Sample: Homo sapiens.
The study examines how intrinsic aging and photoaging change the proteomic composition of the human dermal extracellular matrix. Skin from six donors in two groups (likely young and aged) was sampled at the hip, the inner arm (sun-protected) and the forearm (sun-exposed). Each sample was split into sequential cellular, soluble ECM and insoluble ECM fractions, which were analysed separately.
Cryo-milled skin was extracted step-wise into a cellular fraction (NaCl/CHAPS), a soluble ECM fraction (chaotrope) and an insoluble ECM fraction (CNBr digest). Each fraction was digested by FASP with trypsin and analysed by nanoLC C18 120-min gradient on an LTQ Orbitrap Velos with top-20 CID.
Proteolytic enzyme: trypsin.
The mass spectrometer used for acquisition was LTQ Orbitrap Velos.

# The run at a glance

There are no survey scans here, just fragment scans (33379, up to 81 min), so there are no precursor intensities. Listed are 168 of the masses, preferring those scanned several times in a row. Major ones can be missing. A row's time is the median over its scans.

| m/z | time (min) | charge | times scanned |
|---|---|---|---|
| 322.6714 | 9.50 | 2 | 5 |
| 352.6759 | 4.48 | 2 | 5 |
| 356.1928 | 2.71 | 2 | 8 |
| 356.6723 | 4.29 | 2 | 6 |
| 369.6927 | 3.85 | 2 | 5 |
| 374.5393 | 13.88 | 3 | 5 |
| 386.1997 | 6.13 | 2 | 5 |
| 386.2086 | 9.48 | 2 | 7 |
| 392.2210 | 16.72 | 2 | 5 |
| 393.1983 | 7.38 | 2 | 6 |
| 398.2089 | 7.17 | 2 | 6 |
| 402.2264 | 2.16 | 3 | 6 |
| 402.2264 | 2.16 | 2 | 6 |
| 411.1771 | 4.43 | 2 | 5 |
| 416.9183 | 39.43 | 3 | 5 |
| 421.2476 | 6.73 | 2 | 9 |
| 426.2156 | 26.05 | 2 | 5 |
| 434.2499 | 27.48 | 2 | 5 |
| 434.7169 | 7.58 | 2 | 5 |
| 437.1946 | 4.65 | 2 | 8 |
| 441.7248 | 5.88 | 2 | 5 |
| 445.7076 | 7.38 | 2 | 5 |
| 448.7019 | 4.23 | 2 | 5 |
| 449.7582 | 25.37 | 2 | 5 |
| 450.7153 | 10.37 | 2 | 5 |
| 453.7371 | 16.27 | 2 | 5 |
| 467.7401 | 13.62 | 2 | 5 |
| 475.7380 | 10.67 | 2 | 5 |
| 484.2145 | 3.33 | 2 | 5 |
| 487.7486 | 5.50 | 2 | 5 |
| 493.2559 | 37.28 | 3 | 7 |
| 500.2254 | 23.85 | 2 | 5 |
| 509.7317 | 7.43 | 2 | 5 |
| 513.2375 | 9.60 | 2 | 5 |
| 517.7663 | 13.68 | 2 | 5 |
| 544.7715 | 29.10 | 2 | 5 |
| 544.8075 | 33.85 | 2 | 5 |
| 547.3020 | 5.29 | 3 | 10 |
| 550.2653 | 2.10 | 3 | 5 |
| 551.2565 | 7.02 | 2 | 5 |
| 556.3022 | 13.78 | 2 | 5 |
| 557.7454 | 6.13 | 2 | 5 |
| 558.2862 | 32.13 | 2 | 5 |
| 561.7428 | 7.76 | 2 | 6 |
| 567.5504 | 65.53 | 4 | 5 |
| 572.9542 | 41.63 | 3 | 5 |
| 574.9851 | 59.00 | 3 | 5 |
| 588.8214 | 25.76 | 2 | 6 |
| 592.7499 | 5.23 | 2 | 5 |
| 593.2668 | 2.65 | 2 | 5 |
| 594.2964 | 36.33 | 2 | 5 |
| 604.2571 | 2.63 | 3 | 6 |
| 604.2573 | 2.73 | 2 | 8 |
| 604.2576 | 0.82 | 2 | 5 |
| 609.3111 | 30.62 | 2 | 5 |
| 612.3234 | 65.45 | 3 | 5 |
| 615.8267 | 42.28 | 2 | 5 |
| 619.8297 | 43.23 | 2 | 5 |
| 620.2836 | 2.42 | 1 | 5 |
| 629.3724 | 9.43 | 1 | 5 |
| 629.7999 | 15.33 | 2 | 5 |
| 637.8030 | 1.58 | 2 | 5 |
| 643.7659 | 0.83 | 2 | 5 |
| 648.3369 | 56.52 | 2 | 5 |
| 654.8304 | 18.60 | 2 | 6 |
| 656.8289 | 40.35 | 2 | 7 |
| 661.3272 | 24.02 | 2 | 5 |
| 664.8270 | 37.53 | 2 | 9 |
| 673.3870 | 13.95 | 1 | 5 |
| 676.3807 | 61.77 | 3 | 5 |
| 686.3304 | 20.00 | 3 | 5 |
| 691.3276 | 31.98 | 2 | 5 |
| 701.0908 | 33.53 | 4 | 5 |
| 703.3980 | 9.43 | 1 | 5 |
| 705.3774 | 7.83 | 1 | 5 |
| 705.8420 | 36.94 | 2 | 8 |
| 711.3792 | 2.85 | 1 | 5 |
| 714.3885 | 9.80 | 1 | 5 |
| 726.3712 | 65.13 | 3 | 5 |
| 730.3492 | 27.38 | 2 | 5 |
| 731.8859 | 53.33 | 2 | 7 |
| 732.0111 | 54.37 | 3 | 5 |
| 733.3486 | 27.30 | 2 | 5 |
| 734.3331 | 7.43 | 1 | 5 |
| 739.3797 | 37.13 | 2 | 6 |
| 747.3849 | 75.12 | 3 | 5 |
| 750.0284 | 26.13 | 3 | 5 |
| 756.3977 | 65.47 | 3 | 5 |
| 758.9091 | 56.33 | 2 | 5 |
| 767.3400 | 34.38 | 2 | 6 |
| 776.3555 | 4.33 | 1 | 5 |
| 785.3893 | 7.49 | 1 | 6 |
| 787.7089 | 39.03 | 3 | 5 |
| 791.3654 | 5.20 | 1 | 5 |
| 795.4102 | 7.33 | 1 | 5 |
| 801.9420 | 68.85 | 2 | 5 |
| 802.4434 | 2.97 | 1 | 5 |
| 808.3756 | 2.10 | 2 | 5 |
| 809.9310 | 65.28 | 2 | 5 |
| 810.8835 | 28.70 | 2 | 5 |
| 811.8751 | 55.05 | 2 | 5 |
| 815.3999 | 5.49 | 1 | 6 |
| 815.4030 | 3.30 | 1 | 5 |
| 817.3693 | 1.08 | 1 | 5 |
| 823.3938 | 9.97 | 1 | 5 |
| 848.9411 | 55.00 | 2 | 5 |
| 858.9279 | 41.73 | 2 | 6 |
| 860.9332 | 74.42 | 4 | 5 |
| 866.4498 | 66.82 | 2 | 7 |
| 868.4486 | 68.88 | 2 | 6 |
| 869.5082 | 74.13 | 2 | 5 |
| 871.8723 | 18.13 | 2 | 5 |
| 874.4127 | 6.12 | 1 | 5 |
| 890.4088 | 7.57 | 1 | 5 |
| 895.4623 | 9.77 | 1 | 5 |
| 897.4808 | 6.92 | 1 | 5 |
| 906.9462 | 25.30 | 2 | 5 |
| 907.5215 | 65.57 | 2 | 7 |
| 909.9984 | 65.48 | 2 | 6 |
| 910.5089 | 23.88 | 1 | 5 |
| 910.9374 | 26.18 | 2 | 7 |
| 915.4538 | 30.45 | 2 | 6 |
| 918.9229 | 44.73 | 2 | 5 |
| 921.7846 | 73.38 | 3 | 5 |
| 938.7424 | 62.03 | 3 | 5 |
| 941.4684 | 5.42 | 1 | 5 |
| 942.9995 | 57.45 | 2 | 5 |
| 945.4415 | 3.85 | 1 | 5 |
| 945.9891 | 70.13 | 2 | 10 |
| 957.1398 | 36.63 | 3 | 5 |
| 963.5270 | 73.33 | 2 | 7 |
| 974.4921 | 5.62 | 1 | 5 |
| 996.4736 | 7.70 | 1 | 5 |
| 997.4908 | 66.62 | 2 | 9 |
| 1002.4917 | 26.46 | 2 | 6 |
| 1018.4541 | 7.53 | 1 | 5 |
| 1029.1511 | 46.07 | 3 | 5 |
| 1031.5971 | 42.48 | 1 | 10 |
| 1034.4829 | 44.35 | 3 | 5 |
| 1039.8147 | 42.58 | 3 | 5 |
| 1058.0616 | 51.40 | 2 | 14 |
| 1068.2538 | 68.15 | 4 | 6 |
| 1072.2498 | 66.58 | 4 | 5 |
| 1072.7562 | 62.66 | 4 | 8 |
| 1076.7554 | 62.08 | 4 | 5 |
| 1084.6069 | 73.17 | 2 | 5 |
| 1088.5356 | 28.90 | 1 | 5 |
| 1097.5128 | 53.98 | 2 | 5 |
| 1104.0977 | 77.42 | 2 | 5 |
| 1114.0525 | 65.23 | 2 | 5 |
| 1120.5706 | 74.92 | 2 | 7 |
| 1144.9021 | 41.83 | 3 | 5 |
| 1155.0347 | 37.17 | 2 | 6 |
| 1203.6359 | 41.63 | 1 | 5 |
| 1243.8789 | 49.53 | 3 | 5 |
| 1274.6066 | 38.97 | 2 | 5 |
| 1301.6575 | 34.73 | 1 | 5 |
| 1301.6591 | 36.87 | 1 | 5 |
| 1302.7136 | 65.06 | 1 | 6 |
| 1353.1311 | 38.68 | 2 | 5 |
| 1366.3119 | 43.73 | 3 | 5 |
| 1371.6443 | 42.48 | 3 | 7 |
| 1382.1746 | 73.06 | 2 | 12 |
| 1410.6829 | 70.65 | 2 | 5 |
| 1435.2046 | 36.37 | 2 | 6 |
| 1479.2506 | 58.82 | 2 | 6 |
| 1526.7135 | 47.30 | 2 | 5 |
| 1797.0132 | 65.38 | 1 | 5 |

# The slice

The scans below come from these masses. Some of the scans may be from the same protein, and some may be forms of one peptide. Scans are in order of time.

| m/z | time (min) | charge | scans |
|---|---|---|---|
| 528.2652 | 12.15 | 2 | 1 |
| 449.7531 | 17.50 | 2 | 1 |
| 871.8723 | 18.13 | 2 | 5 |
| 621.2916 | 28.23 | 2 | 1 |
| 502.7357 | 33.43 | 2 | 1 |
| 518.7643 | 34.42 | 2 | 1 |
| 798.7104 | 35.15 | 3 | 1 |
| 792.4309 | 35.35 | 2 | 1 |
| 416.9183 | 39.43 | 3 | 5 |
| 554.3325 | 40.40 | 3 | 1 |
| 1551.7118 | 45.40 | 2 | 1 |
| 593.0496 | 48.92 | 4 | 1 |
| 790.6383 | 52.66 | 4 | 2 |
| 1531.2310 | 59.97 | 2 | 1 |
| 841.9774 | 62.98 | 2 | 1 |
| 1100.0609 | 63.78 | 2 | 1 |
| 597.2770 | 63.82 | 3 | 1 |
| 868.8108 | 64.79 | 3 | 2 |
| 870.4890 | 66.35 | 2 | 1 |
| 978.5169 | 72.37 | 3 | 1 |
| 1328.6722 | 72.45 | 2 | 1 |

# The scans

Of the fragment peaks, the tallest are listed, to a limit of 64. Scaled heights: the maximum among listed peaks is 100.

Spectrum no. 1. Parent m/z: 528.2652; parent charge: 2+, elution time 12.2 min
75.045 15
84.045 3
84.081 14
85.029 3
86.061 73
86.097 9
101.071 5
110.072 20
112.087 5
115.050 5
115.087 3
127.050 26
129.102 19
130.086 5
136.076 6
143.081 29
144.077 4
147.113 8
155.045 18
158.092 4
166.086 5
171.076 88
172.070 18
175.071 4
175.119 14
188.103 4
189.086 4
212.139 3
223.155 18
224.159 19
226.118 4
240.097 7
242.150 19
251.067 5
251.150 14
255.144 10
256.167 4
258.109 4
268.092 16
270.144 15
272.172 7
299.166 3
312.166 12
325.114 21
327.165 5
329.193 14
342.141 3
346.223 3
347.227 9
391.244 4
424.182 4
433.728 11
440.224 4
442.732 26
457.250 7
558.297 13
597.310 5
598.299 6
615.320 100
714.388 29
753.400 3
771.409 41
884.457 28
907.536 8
Fragment annotation: 84.05 is Q-NH3 immonium, 101.07 is Q immonium, 112.09 is R-NH3 immonium, 143.08 is int(P[Oxidation]G-CO), 144.08 is a2, 155.05 is b2-NH3, 158.09 is y1-NH3, 171.08 is int(P[Oxidation]G), 172.07 is b2, 175.12 is y1, 255.14 is y2-NH3, 268.09 is b3-NH3, 270.14 is int(P[Oxidation]GV), 272.17 is y2, 312.17 is y3-NH3, 325.11 is b4-NH3, 327.17 is int(P[Oxidation]GVG), 329.19 is y3, 342.14 is b4, 424.18 is b5-NH3, 433.73 is y9-H2O++, 440.22 is y4-NH3, 442.73 is y9++, 457.25 is y4, 558.30 is y5, 597.31 is y6-H2O, 615.32 is y6, 714.39 is y7, 753.40 is y8-H2O, 771.41 is y8, 884.46 is y9
Assignment: GNP[Oxidation]GVGTQGPR
How sure: 90%
Runners-up: none
Protein: Collagen alpha-1(XIV) chain (COL14A1, Q05707)

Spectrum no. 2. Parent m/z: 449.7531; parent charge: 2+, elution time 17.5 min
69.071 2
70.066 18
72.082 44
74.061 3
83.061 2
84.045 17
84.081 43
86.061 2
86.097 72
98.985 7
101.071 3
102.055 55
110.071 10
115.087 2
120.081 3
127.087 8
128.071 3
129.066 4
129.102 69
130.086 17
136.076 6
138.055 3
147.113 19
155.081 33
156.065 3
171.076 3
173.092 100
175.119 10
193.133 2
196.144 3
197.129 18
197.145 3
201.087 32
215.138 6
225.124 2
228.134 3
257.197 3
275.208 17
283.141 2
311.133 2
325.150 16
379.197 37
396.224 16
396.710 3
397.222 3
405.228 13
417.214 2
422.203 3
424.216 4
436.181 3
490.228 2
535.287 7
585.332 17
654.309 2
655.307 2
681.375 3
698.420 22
Fragment annotation: none
Assignment: unassigned

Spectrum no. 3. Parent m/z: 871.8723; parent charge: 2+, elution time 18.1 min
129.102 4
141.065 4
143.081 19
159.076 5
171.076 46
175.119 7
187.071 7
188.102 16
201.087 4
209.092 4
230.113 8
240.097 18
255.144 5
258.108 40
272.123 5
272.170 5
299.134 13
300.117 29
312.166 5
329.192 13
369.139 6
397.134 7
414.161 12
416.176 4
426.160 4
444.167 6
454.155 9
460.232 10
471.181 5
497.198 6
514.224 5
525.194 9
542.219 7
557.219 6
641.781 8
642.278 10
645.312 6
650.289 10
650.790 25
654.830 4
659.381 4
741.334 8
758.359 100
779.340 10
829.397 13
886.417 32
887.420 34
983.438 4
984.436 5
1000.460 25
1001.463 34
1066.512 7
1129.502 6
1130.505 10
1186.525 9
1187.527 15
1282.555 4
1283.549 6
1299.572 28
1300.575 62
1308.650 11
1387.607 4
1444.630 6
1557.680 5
Fragment annotation: none
Assignment: unknown

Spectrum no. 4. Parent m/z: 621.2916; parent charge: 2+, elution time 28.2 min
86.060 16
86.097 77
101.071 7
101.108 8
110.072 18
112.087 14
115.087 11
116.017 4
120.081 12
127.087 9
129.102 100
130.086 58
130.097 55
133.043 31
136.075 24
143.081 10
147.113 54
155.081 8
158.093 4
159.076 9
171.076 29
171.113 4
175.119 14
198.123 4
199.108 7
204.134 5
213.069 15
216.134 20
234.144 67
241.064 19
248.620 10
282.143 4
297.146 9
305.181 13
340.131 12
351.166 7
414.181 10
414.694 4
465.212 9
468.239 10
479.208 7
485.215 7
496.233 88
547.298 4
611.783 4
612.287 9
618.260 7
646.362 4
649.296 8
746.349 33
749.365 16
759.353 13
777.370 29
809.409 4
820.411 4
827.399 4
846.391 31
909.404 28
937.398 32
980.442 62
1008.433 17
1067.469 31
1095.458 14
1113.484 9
Fragment annotation: 101.07 is Q immonium, 101.11 is a1, 120.08 is F immonium, 129.10 is y1-H2O, 130.09 is y1-NH3, 147.11 is y1, 216.13 is y2-H2O, 234.14 is y2, 479.21 is y4-NH3, 496.23 is y4, 612.29 is p-H2O++, 746.35 is b6, 980.44 is a8, 1008.43 is b8, 1067.47 is a9, 1095.46 is b9, 1113.48 is y9
Assignment: KQTSWDDFSK
How sure: 25%
Runners-up: none
Protein: Cortactin-binding protein 2 (CTTNBP2, Q8WZ74), if the peptide is right

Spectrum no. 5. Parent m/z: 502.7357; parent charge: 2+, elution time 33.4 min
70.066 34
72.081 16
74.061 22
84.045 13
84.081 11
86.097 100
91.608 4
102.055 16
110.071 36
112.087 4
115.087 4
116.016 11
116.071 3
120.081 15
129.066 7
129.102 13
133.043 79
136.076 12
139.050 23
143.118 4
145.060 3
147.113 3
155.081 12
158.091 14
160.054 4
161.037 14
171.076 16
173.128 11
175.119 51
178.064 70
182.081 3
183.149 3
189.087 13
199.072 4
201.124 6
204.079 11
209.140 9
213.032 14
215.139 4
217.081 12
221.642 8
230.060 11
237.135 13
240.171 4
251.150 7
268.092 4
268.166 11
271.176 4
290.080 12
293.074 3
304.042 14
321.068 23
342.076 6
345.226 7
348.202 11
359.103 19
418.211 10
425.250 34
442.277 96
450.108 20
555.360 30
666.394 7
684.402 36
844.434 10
Fragment annotation: 70.07 is P immonium, 84.05 is E-H2O immonium, 86.10 is L/I immonium, 102.06 is E immonium, 112.09 is R-NH3 immonium, 133.04 is a1, 155.08 is int(PG), 158.09 is y1-NH3, 175.12 is y1, 221.64 is y4++, 268.17 is int(LPG), 271.18 is y2-NH3, 290.08 is int(C[Carbamidomethyl]E), 293.07 is a2, 321.07 is b2, 345.23 is y3, 425.25 is y4-NH3, 442.28 is y4, 450.11 is b3, 555.36 is y5, 666.39 is y6-H2O, 684.40 is y6, 844.43 is y7
Assignment: C[Carbamidomethyl]C[Carbamidomethyl]ELPGLR
How sure: 99%
Runners-up: none
Protein: Collagen alpha-1(XIV) chain (COL14A1, Q05707)

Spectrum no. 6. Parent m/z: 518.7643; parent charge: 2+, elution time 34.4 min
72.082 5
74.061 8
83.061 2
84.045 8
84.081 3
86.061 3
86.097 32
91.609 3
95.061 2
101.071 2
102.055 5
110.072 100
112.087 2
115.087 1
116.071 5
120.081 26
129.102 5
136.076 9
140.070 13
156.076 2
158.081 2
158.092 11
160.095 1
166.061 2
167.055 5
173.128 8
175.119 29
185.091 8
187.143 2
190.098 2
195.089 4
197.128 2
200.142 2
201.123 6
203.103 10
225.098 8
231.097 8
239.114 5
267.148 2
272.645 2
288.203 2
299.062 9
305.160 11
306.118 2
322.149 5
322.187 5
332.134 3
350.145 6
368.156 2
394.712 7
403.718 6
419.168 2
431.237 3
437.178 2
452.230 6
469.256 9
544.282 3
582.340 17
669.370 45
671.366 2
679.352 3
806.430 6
Fragment annotation: 74.06 is T immonium, 84.05 is E-H2O immonium, 86.10 is L/I immonium, 102.06 is a1, 110.07 is H immonium, 112.09 is R-NH3 immonium, 120.08 is F immonium, 158.09 is y1-NH3, 173.13 is int(SL-CO), 175.12 is y1, 201.12 is int(SL), 203.10 is a2, 225.10 is int(HS), 231.10 is b2, 239.11 is int(TH), 305.16 is y2-NH3, 322.19 is y2, 350.15 is b3-H2O, 368.16 is b3, 394.71 is y6-H2O++, 403.72 is y6++, 437.18 is b4-H2O, 452.23 is y3-NH3, 469.26 is y3, 582.34 is y4, 669.37 is y5, 806.43 is y6
Assignment: ETHSLFFR
How sure: 99%
Runners-up: none
Protein: Dolichyl-diphosphooligosaccharide--protein glycosyltransferase 48 kDa subunit (DDOST, P39656)

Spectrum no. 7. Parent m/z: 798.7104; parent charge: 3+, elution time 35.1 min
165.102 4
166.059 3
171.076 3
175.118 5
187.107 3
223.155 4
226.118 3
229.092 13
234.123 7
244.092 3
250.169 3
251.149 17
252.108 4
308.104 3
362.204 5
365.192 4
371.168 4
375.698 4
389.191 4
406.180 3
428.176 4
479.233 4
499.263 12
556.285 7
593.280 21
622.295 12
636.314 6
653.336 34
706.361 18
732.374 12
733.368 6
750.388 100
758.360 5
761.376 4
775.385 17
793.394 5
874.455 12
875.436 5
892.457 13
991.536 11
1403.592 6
Fragment annotation: 187.11 is int(SV), 223.16 is a2, 229.09 is int(NN), 251.15 is b2, 252.11 is int(HN), 308.10 is int(FC[Carbamidomethyl]), 362.20 is y3, 365.19 is b3, 375.70 is y7++, 389.19 is int(PPGH), 406.18 is int(PGHN), 479.23 is b4, 499.26 is y4, 556.29 is y5, 593.28 is b5, 636.31 is y6-NH3, 653.34 is y6, 706.36 is b6, 732.37 is y7-H2O, 733.37 is y7-NH3, 750.39 is y7, 775.39 is b7-H2O, 793.39 is b7, 874.46 is b8-H2O, 875.44 is b8-NH3, 892.46 is b8, 991.54 is b9, 1403.59 is y13
Assignment: LHNNNISVVGSSDFC[Carbamidomethyl]PPGHNTK
How sure: 99%
Runners-up: none
Protein: Decorin (DCN, P07585)

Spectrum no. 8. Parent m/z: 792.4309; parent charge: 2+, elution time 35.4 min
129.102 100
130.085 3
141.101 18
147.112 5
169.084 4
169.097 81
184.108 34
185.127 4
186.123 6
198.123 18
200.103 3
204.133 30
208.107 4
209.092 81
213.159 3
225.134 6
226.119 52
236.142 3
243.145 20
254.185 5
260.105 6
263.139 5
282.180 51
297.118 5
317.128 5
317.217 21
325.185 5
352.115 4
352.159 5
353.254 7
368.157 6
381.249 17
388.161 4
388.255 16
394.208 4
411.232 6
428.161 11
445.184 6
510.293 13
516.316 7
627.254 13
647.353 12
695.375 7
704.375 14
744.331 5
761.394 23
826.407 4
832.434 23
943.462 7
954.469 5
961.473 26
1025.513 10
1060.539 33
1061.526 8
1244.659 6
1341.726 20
Fragment annotation: 129.10 is y1-H2O, 130.09 is y1-NH3, 147.11 is y1, 186.12 is y2-H2O, 204.13 is y2, 225.13 is b2-H2O, 226.12 is b2-NH3, 243.15 is b2, 282.18 is int(PAI), 317.13 is int(GMQ), 317.22 is y3, 381.25 is int(PAIV), 388.16 is int(GMQA), 388.26 is y4, 394.21 is b4-NH3, 411.23 is b4, 510.29 is int(PAIVE), 516.32 is y5, 647.35 is y6, 704.38 is y7, 761.39 is y8, 832.43 is y9, 943.46 is y10-H2O, 961.47 is y10, 1060.54 is y11, 1244.66 is y13, 1341.73 is y14
Assignment: NKPAIVEAGGMQALGK
How sure: 99%
Runners-up: none
Protein: Junction plakoglobin (JUP, P14923)

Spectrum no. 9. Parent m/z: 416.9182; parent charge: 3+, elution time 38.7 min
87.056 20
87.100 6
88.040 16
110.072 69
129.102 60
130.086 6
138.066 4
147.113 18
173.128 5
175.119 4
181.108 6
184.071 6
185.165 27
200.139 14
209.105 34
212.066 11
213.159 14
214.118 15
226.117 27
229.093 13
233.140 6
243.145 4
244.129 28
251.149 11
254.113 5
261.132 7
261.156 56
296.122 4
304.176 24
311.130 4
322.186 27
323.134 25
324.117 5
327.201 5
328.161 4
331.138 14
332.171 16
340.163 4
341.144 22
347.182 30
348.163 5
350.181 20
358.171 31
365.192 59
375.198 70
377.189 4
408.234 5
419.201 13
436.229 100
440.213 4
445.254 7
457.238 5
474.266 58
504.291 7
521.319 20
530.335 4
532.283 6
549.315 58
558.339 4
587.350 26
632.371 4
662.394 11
Fragment annotation: 87.06 is a1, 110.07 is H immonium, 129.10 is y1-H2O, 130.09 is y1-NH3, 147.11 is y1, 181.11 is int(HA-CO), 185.17 is int(LV-CO), 200.14 is a2, 209.11 is int(HA), 213.16 is int(LV), 214.12 is int(VN), 229.09 is int(NN), 243.15 is y2-H2O, 244.13 is y2-NH3, 251.15 is int(LH), 261.16 is y2, 322.19 is int(LHA), 327.20 is int(LVN), 328.16 is int(VNN), 347.18 is b3-H2O, 348.16 is b3-NH3, 358.17 is y3-NH3, 365.19 is b3, 375.20 is y3, 408.23 is a4, 419.20 is b4-NH3, 436.23 is b4, 457.24 is y4-NH3, 474.27 is y4, 521.32 is a5, 532.28 is b5-NH3, 549.32 is b5, 587.35 is y5, 662.39 is b6
Assignment: NLHALILVNNK
How sure: 99%
Runners-up: none
Protein: Decorin (DCN, P07585)

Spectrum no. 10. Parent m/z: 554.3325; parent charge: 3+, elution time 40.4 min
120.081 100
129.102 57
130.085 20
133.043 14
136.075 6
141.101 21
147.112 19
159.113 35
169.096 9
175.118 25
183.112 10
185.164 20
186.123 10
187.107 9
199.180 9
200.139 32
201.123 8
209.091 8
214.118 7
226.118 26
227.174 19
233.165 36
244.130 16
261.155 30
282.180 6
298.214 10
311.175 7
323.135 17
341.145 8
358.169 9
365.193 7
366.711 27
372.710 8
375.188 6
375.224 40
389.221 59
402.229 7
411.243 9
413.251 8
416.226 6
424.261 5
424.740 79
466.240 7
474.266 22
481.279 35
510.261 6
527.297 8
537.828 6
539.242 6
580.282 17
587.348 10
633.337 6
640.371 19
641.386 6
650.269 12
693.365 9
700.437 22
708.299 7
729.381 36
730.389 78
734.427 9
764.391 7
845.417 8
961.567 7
Relative to scan 9, the neutral mass is about 412.24 Da heavier. Shared peaks include scan 9's y1, y2, y4 and y5. Shifted by that mass: that scan's b5 to 961.57 (b8 here).
Fragment annotation: 129.10 is y1-H2O, 130.09 is y1-NH3, 147.11 is y1, 200.14 is a2, 244.13 is y2-NH3, 261.16 is y2, 298.21 is int(ALI), 358.17 is y3-NH3, 365.19 is int(NLH), 389.22 is b6++, 413.25 is b3, 416.23 is b7-NH3++, 424.74 is b7++, 474.27 is y4, 481.28 is b8++, 510.26 is b4-NH3, 527.30 is b4, 537.83 is b9++, 587.35 is y5, 640.37 is b5, 700.44 is y6, 961.57 is b8
Assignment: NLK[Carbamidomethyl]NLHALILVNNK
How sure: 55%
Runners-up: [Carbamidomethyl]-NLKNLHALILVNNK [15%]
Protein: Decorin (DCN, P07585), if the peptide is right

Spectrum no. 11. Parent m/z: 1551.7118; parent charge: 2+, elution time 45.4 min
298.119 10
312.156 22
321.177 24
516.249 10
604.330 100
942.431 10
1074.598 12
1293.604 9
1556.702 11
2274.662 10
Fragment annotation: 312.16 is b3-H2O, 321.18 is y3, 516.25 is b4, 604.33 is y6, 1293.60 is y13
Assignment: VTEWQQTYTYDSGIHSGANTC[Carbamidomethyl]VPSVSSK
How sure: 60%
Runners-up: none
Protein: Junction plakoglobin (JUP, P14923), if the peptide is right

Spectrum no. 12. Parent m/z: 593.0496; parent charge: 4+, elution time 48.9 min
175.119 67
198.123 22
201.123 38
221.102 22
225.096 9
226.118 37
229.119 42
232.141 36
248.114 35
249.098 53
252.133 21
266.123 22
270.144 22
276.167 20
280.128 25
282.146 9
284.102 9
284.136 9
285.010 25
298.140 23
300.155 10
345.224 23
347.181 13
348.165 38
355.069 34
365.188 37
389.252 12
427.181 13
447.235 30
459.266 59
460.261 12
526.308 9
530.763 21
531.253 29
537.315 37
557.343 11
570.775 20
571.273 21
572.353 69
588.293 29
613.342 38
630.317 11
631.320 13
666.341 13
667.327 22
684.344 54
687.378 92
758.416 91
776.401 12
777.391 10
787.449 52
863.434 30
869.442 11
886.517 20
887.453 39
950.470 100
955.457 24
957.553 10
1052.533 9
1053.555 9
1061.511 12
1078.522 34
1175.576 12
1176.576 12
Fragment annotation: 175.12 is y1, 198.12 is int(PQ-CO), 225.10 is int(SH), 226.12 is int(PQ), 248.11 is b2-H2O, 249.10 is b2-NH3, 266.12 is b2, 276.17 is y2, 284.14 is int(PW), 347.18 is b3-H2O, 348.17 is b3-NH3, 365.19 is b3, 389.25 is y3, 447.24 is b4-NH3, 526.31 is y4, 530.76 is y9-H2O++, 531.25 is y9-NH3++, 588.29 is y10++, 613.34 is y5, 666.34 is b6-H2O, 667.33 is b6-NH3, 684.34 is b6, 776.40 is y6, 863.43 is y7, 950.47 is y8, 1052.53 is y18++, 1061.51 is y9-NH3, 1078.52 is y9, 1175.58 is y10, 1176.58 is b10-H2O
Assignment: QHVVYGPWNLPQSSYSHLTR
How sure: 99%
Runners-up: none
Protein: Extracellular matrix protein 1 (ECM1, Q16610)

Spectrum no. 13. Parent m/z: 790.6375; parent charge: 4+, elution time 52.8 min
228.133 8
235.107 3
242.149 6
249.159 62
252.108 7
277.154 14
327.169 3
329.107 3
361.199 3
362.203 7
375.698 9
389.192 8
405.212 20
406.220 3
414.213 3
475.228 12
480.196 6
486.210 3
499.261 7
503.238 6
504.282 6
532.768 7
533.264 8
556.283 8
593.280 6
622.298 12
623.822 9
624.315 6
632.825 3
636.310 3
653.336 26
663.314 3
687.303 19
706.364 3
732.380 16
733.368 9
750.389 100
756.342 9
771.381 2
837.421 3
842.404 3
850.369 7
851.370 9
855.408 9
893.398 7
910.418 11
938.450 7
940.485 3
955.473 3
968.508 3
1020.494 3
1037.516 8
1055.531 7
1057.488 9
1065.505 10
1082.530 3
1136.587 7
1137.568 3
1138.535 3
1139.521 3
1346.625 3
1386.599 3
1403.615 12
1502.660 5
Against scan 7, this peptide measures about 765.41 Da heavier. The peaks in common include scan 7's y3, y4, y5, y6, y7 and y7++.
Fragment annotation: 228.13 is int(QV), 242.15 is int(IQ), 249.16 is a2, 252.11 is int(HN), 277.15 is b2, 327.17 is y6++, 362.20 is y3, 375.70 is y7++, 389.19 is int(PPGH), 405.21 is b3, 414.21 is int(YLH), 480.20 is int(HNNN), 499.26 is y4, 503.24 is int(PPGHN), 504.28 is b4, 556.28 is y5, 636.31 is y6-NH3, 653.34 is y6, 732.38 is y7-H2O, 733.37 is y7-NH3, 750.39 is y7, 893.40 is y8-NH3, 910.42 is y8, 1057.49 is y9, 1502.66 is y14
Assignment: YIQVVYLHNNNISVVGSSDFC[Carbamidomethyl]PPGHNTK
How sure: 90%
Runners-up: none
Protein: Decorin (DCN, P07585)

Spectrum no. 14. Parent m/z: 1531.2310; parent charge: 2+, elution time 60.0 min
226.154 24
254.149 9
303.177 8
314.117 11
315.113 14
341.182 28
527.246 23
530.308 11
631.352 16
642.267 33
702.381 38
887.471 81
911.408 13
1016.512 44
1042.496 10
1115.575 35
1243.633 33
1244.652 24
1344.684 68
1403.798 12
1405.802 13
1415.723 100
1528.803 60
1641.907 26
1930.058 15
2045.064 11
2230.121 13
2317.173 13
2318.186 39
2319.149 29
Fragment annotation: 254.15 is int(PGV), 303.18 is y2, 314.12 is b3-H2O, 315.11 is int(C[Carbamidomethyl]PG), 341.18 is int(PGVS), 527.25 is int(PGVSGE), 530.31 is y4, 631.35 is y5, 702.38 is y6, 887.47 is y8, 1016.51 is y9, 1115.58 is y10, 1243.63 is y11, 1344.68 is y12, 1415.72 is y13, 1528.80 is y14, 1641.91 is y15, 2230.12 is y21, 2317.17 is y22
Assignment: EAMC[Carbamidomethyl]PGVSGEDSSLLLATQVEGQATNLQR
How sure: 99%
Runners-up: none
Protein: Junction plakoglobin (JUP, P14923)

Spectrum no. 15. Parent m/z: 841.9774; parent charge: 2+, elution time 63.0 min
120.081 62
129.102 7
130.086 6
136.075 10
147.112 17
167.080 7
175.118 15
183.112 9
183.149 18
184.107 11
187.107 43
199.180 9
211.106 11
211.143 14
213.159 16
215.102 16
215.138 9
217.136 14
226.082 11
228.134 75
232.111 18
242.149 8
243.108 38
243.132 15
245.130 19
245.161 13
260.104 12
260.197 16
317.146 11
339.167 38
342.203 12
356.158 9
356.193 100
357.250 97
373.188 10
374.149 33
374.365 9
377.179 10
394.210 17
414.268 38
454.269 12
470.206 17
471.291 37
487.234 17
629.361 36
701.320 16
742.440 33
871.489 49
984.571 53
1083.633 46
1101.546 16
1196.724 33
Fragment annotation: 129.10 is y1-H2O, 130.09 is y1-NH3, 147.11 is y1, 183.15 is int(PL-CO), 211.11 is b2-NH3, 211.14 is int(PL), 213.16 is int(IV), 215.14 is int(IE-CO), 217.14 is int(MI-CO), 228.13 is b2, 232.11 is int(QM-CO), 243.11 is int(NQ), 243.13 is int(IE), 245.13 is int(MI), 260.10 is int(QM), 260.20 is y2, 339.17 is b3-NH3, 342.20 is int(VIE), 356.19 is b3, 357.25 is y3, 373.19 is int(QMI), 374.15 is int(NQM), 454.27 is y4-NH3, 470.21 is b4-NH3, 471.29 is y4, 487.23 is b4, 629.36 is y6, 742.44 is y7, 871.49 is y8, 984.57 is y9, 1083.63 is y10, 1196.72 is y11
Assignment: LNQMIVIELGTNPLK
How sure: 99%
Runners-up: none
Protein: Decorin (DCN, P07585)

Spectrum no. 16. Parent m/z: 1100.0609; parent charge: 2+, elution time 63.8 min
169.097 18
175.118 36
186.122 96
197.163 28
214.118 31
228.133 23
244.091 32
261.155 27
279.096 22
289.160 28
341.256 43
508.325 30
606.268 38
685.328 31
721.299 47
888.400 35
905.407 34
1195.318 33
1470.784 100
Fragment annotation: 261.16 is y2, 341.26 is b3, 606.27 is y5, 721.30 is y6, 888.40 is y8-NH3, 905.41 is y8
Assignment: KLVDYILGTYQAIDEDTNK
How sure: 90%
Runners-up: none
Protein: Desmoglein-3 (DSG3, P32926)

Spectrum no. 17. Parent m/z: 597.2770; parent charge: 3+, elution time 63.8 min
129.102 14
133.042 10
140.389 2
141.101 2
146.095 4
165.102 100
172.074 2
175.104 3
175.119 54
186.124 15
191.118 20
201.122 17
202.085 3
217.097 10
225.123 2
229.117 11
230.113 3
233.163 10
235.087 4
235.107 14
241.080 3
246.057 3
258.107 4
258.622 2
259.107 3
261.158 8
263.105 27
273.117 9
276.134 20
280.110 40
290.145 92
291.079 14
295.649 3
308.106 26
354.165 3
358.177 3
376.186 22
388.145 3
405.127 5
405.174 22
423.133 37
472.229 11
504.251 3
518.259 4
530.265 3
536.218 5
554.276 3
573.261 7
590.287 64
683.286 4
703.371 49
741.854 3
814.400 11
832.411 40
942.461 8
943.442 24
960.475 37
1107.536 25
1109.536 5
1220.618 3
Fragment annotation: 133.04 is C(cam) immonium, 175.12 is y1, 186.12 is int(GK), 201.12 is int(DL-CO), 229.12 is int(DL), 230.11 is int(QE-CO), 233.16 is int(LF-CO), 258.11 is int(QE), 258.62 is y4-NH3++, 261.16 is int(LF), 273.12 is y2-NH3, 276.13 is int(FQ), 280.11 is a2, 290.15 is y2, 295.65 is y5++, 308.11 is b2, 376.19 is int(FDL), 388.15 is y3-NH3, 405.17 is y3, 423.13 is int(C[Carbamidomethyl]FD), 472.23 is y8-NH3++, 518.26 is int(LFQE), 536.22 is int(C[Carbamidomethyl]FDL), 554.28 is y9++, 573.26 is y5-NH3, 590.29 is y5, 683.29 is b5, 703.37 is y6, 741.85 is y12++, 814.40 is y7-H2O, 832.41 is y7, 942.46 is y8-H2O, 943.44 is y8-NH3, 960.48 is y8, 1107.54 is y9, 1220.62 is y10
Assignment: FC[Carbamidomethyl]FDLFQEIGKDDR
How sure: 99%
Runners-up: none
Protein: Serpin B12 (SERPINB12, Q96P63)

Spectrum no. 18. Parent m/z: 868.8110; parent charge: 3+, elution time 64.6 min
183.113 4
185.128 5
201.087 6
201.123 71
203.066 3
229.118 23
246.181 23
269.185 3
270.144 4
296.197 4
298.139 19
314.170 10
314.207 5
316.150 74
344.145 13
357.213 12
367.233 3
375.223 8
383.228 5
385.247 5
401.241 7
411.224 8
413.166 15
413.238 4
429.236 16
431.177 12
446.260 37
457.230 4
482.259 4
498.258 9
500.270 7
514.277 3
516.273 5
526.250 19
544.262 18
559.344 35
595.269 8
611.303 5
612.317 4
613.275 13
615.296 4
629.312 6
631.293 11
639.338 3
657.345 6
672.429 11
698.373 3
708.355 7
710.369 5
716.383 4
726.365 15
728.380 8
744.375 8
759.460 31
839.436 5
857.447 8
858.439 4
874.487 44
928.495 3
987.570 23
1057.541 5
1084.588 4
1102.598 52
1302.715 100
Fragment annotation: none
Assignment: not identified

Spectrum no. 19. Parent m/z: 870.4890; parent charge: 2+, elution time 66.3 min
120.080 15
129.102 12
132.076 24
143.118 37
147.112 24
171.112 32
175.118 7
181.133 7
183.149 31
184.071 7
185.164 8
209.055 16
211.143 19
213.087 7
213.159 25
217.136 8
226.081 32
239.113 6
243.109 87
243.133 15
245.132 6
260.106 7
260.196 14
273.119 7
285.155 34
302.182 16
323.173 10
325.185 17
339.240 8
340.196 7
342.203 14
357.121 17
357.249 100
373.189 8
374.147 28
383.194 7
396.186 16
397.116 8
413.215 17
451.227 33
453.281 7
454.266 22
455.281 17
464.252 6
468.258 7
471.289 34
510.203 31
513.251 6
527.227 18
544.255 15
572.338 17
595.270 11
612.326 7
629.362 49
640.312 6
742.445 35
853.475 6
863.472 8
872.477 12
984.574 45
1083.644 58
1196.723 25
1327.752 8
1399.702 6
Compared with scan 15, the neutral mass is about 57.02 Da heavier. The peaks in common include that scan's y2, y3, y4, y6, y7, y9, y10 and y11. Moved by the same mass: that scan's b2 to 285.16 (b3 here), b3 to 413.22 (b4 here), b4 to 544.26 (b5 here).
Fragment annotation: 129.10 is y1-H2O, 143.12 is a2, 147.11 is y1, 171.11 is b2, 183.15 is int(PL-CO), 185.16 is int(IV-CO), 211.14 is int(PL), 213.16 is int(IV), 217.14 is int(MI-CO), 243.11 is int(NQ), 243.13 is int(IE), 245.13 is int(MI), 260.11 is int(QM), 260.20 is y2, 273.12 is int(GTN), 285.16 is b3, 325.19 is int(NPL), 339.24 is y3-H2O, 342.20 is int(VIE), 357.25 is y3, 373.19 is int(QMI), 374.15 is int(NQM), 396.19 is b4-NH3, 413.22 is b4, 453.28 is y4-H2O, 454.27 is y4-NH3, 471.29 is y4, 527.23 is b5-NH3, 544.26 is b5, 572.34 is y5, 612.33 is y6-NH3, 629.36 is y6, 640.31 is b6-NH3, 742.45 is y7, 853.48 is y8-H2O, 984.57 is y9, 1083.64 is y10, 1196.72 is y11, 1327.75 is y12
Assignment: GLNQMIVIELGTNPLK
How sure: 99%
Runners-up: none
Protein: Decorin (DCN, P07585)

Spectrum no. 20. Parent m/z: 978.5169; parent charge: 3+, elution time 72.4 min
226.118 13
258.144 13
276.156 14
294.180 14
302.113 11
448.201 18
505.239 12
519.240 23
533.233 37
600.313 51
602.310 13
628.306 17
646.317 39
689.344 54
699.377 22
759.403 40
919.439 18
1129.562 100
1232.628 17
Fragment annotation: 226.12 is int(PGA), 258.14 is y2-H2O, 276.16 is y2, 302.11 is int(WD), 448.20 is y4, 519.24 is y5, 533.23 is int(PGASGY), 600.31 is b5, 689.34 is y7, 699.38 is b6, 919.44 is y9, 1129.56 is y11
Assignment: VKWDAVPGASGYLILYAPLTEGLAGDEK
How sure: 90%
Runners-up: none
Protein: Collagen alpha-1(XIV) chain (COL14A1, Q05707)

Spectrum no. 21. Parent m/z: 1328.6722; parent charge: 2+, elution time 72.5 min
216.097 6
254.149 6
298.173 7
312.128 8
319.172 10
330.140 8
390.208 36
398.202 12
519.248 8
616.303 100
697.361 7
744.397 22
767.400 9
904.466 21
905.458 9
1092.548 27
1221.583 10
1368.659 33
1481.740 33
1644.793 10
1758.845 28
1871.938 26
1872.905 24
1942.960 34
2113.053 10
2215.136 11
Fragment annotation: 216.10 is int(NT), 312.13 is b4-H2O, 319.17 is y3, 330.14 is b4, 390.21 is y4, 519.25 is y5, 616.30 is y6, 697.36 is b8-NH3, 744.40 is y7, 767.40 is b9-H2O, 1092.55 is y10, 1221.58 is y11, 1368.66 is y12, 1481.74 is y13, 1644.79 is y14, 1758.85 is y15, 1871.94 is y16, 1942.96 is y17, 2113.05 is y19
Assignment: GGNTLTGLALNYIFENSFKPEAGSR
How sure: 99%
Runners-up: none
Protein: Collagen alpha-1(XIV) chain (COL14A1, Q05707)

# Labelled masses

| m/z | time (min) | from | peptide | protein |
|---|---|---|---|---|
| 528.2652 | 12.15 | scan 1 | GNP[Oxidation]GVGTQGPR | COL14A1 |
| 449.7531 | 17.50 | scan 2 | no label | - |
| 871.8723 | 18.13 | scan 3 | no label | - |
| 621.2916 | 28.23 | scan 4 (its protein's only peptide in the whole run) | KQTSWDDFSK (only a guess) | CTTNBP2, if the peptide is right (rests on one peptide) |
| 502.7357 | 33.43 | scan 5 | C[Carbamidomethyl]C[Carbamidomethyl]ELPGLR | COL14A1 |
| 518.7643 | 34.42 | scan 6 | ETHSLFFR | DDOST |
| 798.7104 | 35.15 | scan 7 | LHNNNISVVGSSDFC[Carbamidomethyl]PPGHNTK | DCN |
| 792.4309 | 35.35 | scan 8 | NKPAIVEAGGMQALGK | JUP |
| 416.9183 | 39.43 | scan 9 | NLHALILVNNK | DCN |
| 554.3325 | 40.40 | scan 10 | NLK[Carbamidomethyl]NLHALILVNNK (uncertain) | DCN, if the peptide is right |
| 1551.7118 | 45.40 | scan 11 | VTEWQQTYTYDSGIHSGANTC[Carbamidomethyl]VPSVSSK (uncertain) | JUP, if the peptide is right |
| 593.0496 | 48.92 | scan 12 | QHVVYGPWNLPQSSYSHLTR | ECM1 |
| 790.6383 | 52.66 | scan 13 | YIQVVYLHNNNISVVGSSDFC[Carbamidomethyl]PPGHNTK | DCN |
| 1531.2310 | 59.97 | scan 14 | EAMC[Carbamidomethyl]PGVSGEDSSLLLATQVEGQATNLQR | JUP |
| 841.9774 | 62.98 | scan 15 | LNQMIVIELGTNPLK | DCN |
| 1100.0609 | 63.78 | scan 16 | KLVDYILGTYQAIDEDTNK | DSG3 |
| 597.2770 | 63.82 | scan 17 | FC[Carbamidomethyl]FDLFQEIGKDDR | SERPINB12 |
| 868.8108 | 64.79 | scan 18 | no label | - |
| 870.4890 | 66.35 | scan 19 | GLNQMIVIELGTNPLK | DCN |
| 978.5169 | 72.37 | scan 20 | VKWDAVPGASGYLILYAPLTEGLAGDEK | COL14A1 |
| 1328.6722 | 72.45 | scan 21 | GGNTLTGLALNYIFENSFKPEAGSR | COL14A1 |

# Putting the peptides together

- Scans 1, 5, 20 and 21: 4 peptides of Collagen alpha-1(XIV) chain (COL14A1, Q05707). These scans cover residues 232-256, 461-488, 1432-1439 and 1702-1712 of its 1796 residues.
- Scans 7, 9, 13, 15 and 19: 5 peptides of Decorin (DCN, P07585). These scans cover residues 106-116, 172-187 and 293-320 of its 359 residues. Scan 10 may belong here too.
- Scans 8 and 14: 2 peptides of Junction plakoglobin (JUP, P14923). These scans cover residues 87-115 and 344-359 of its 745 residues. Scan 11 may belong here too.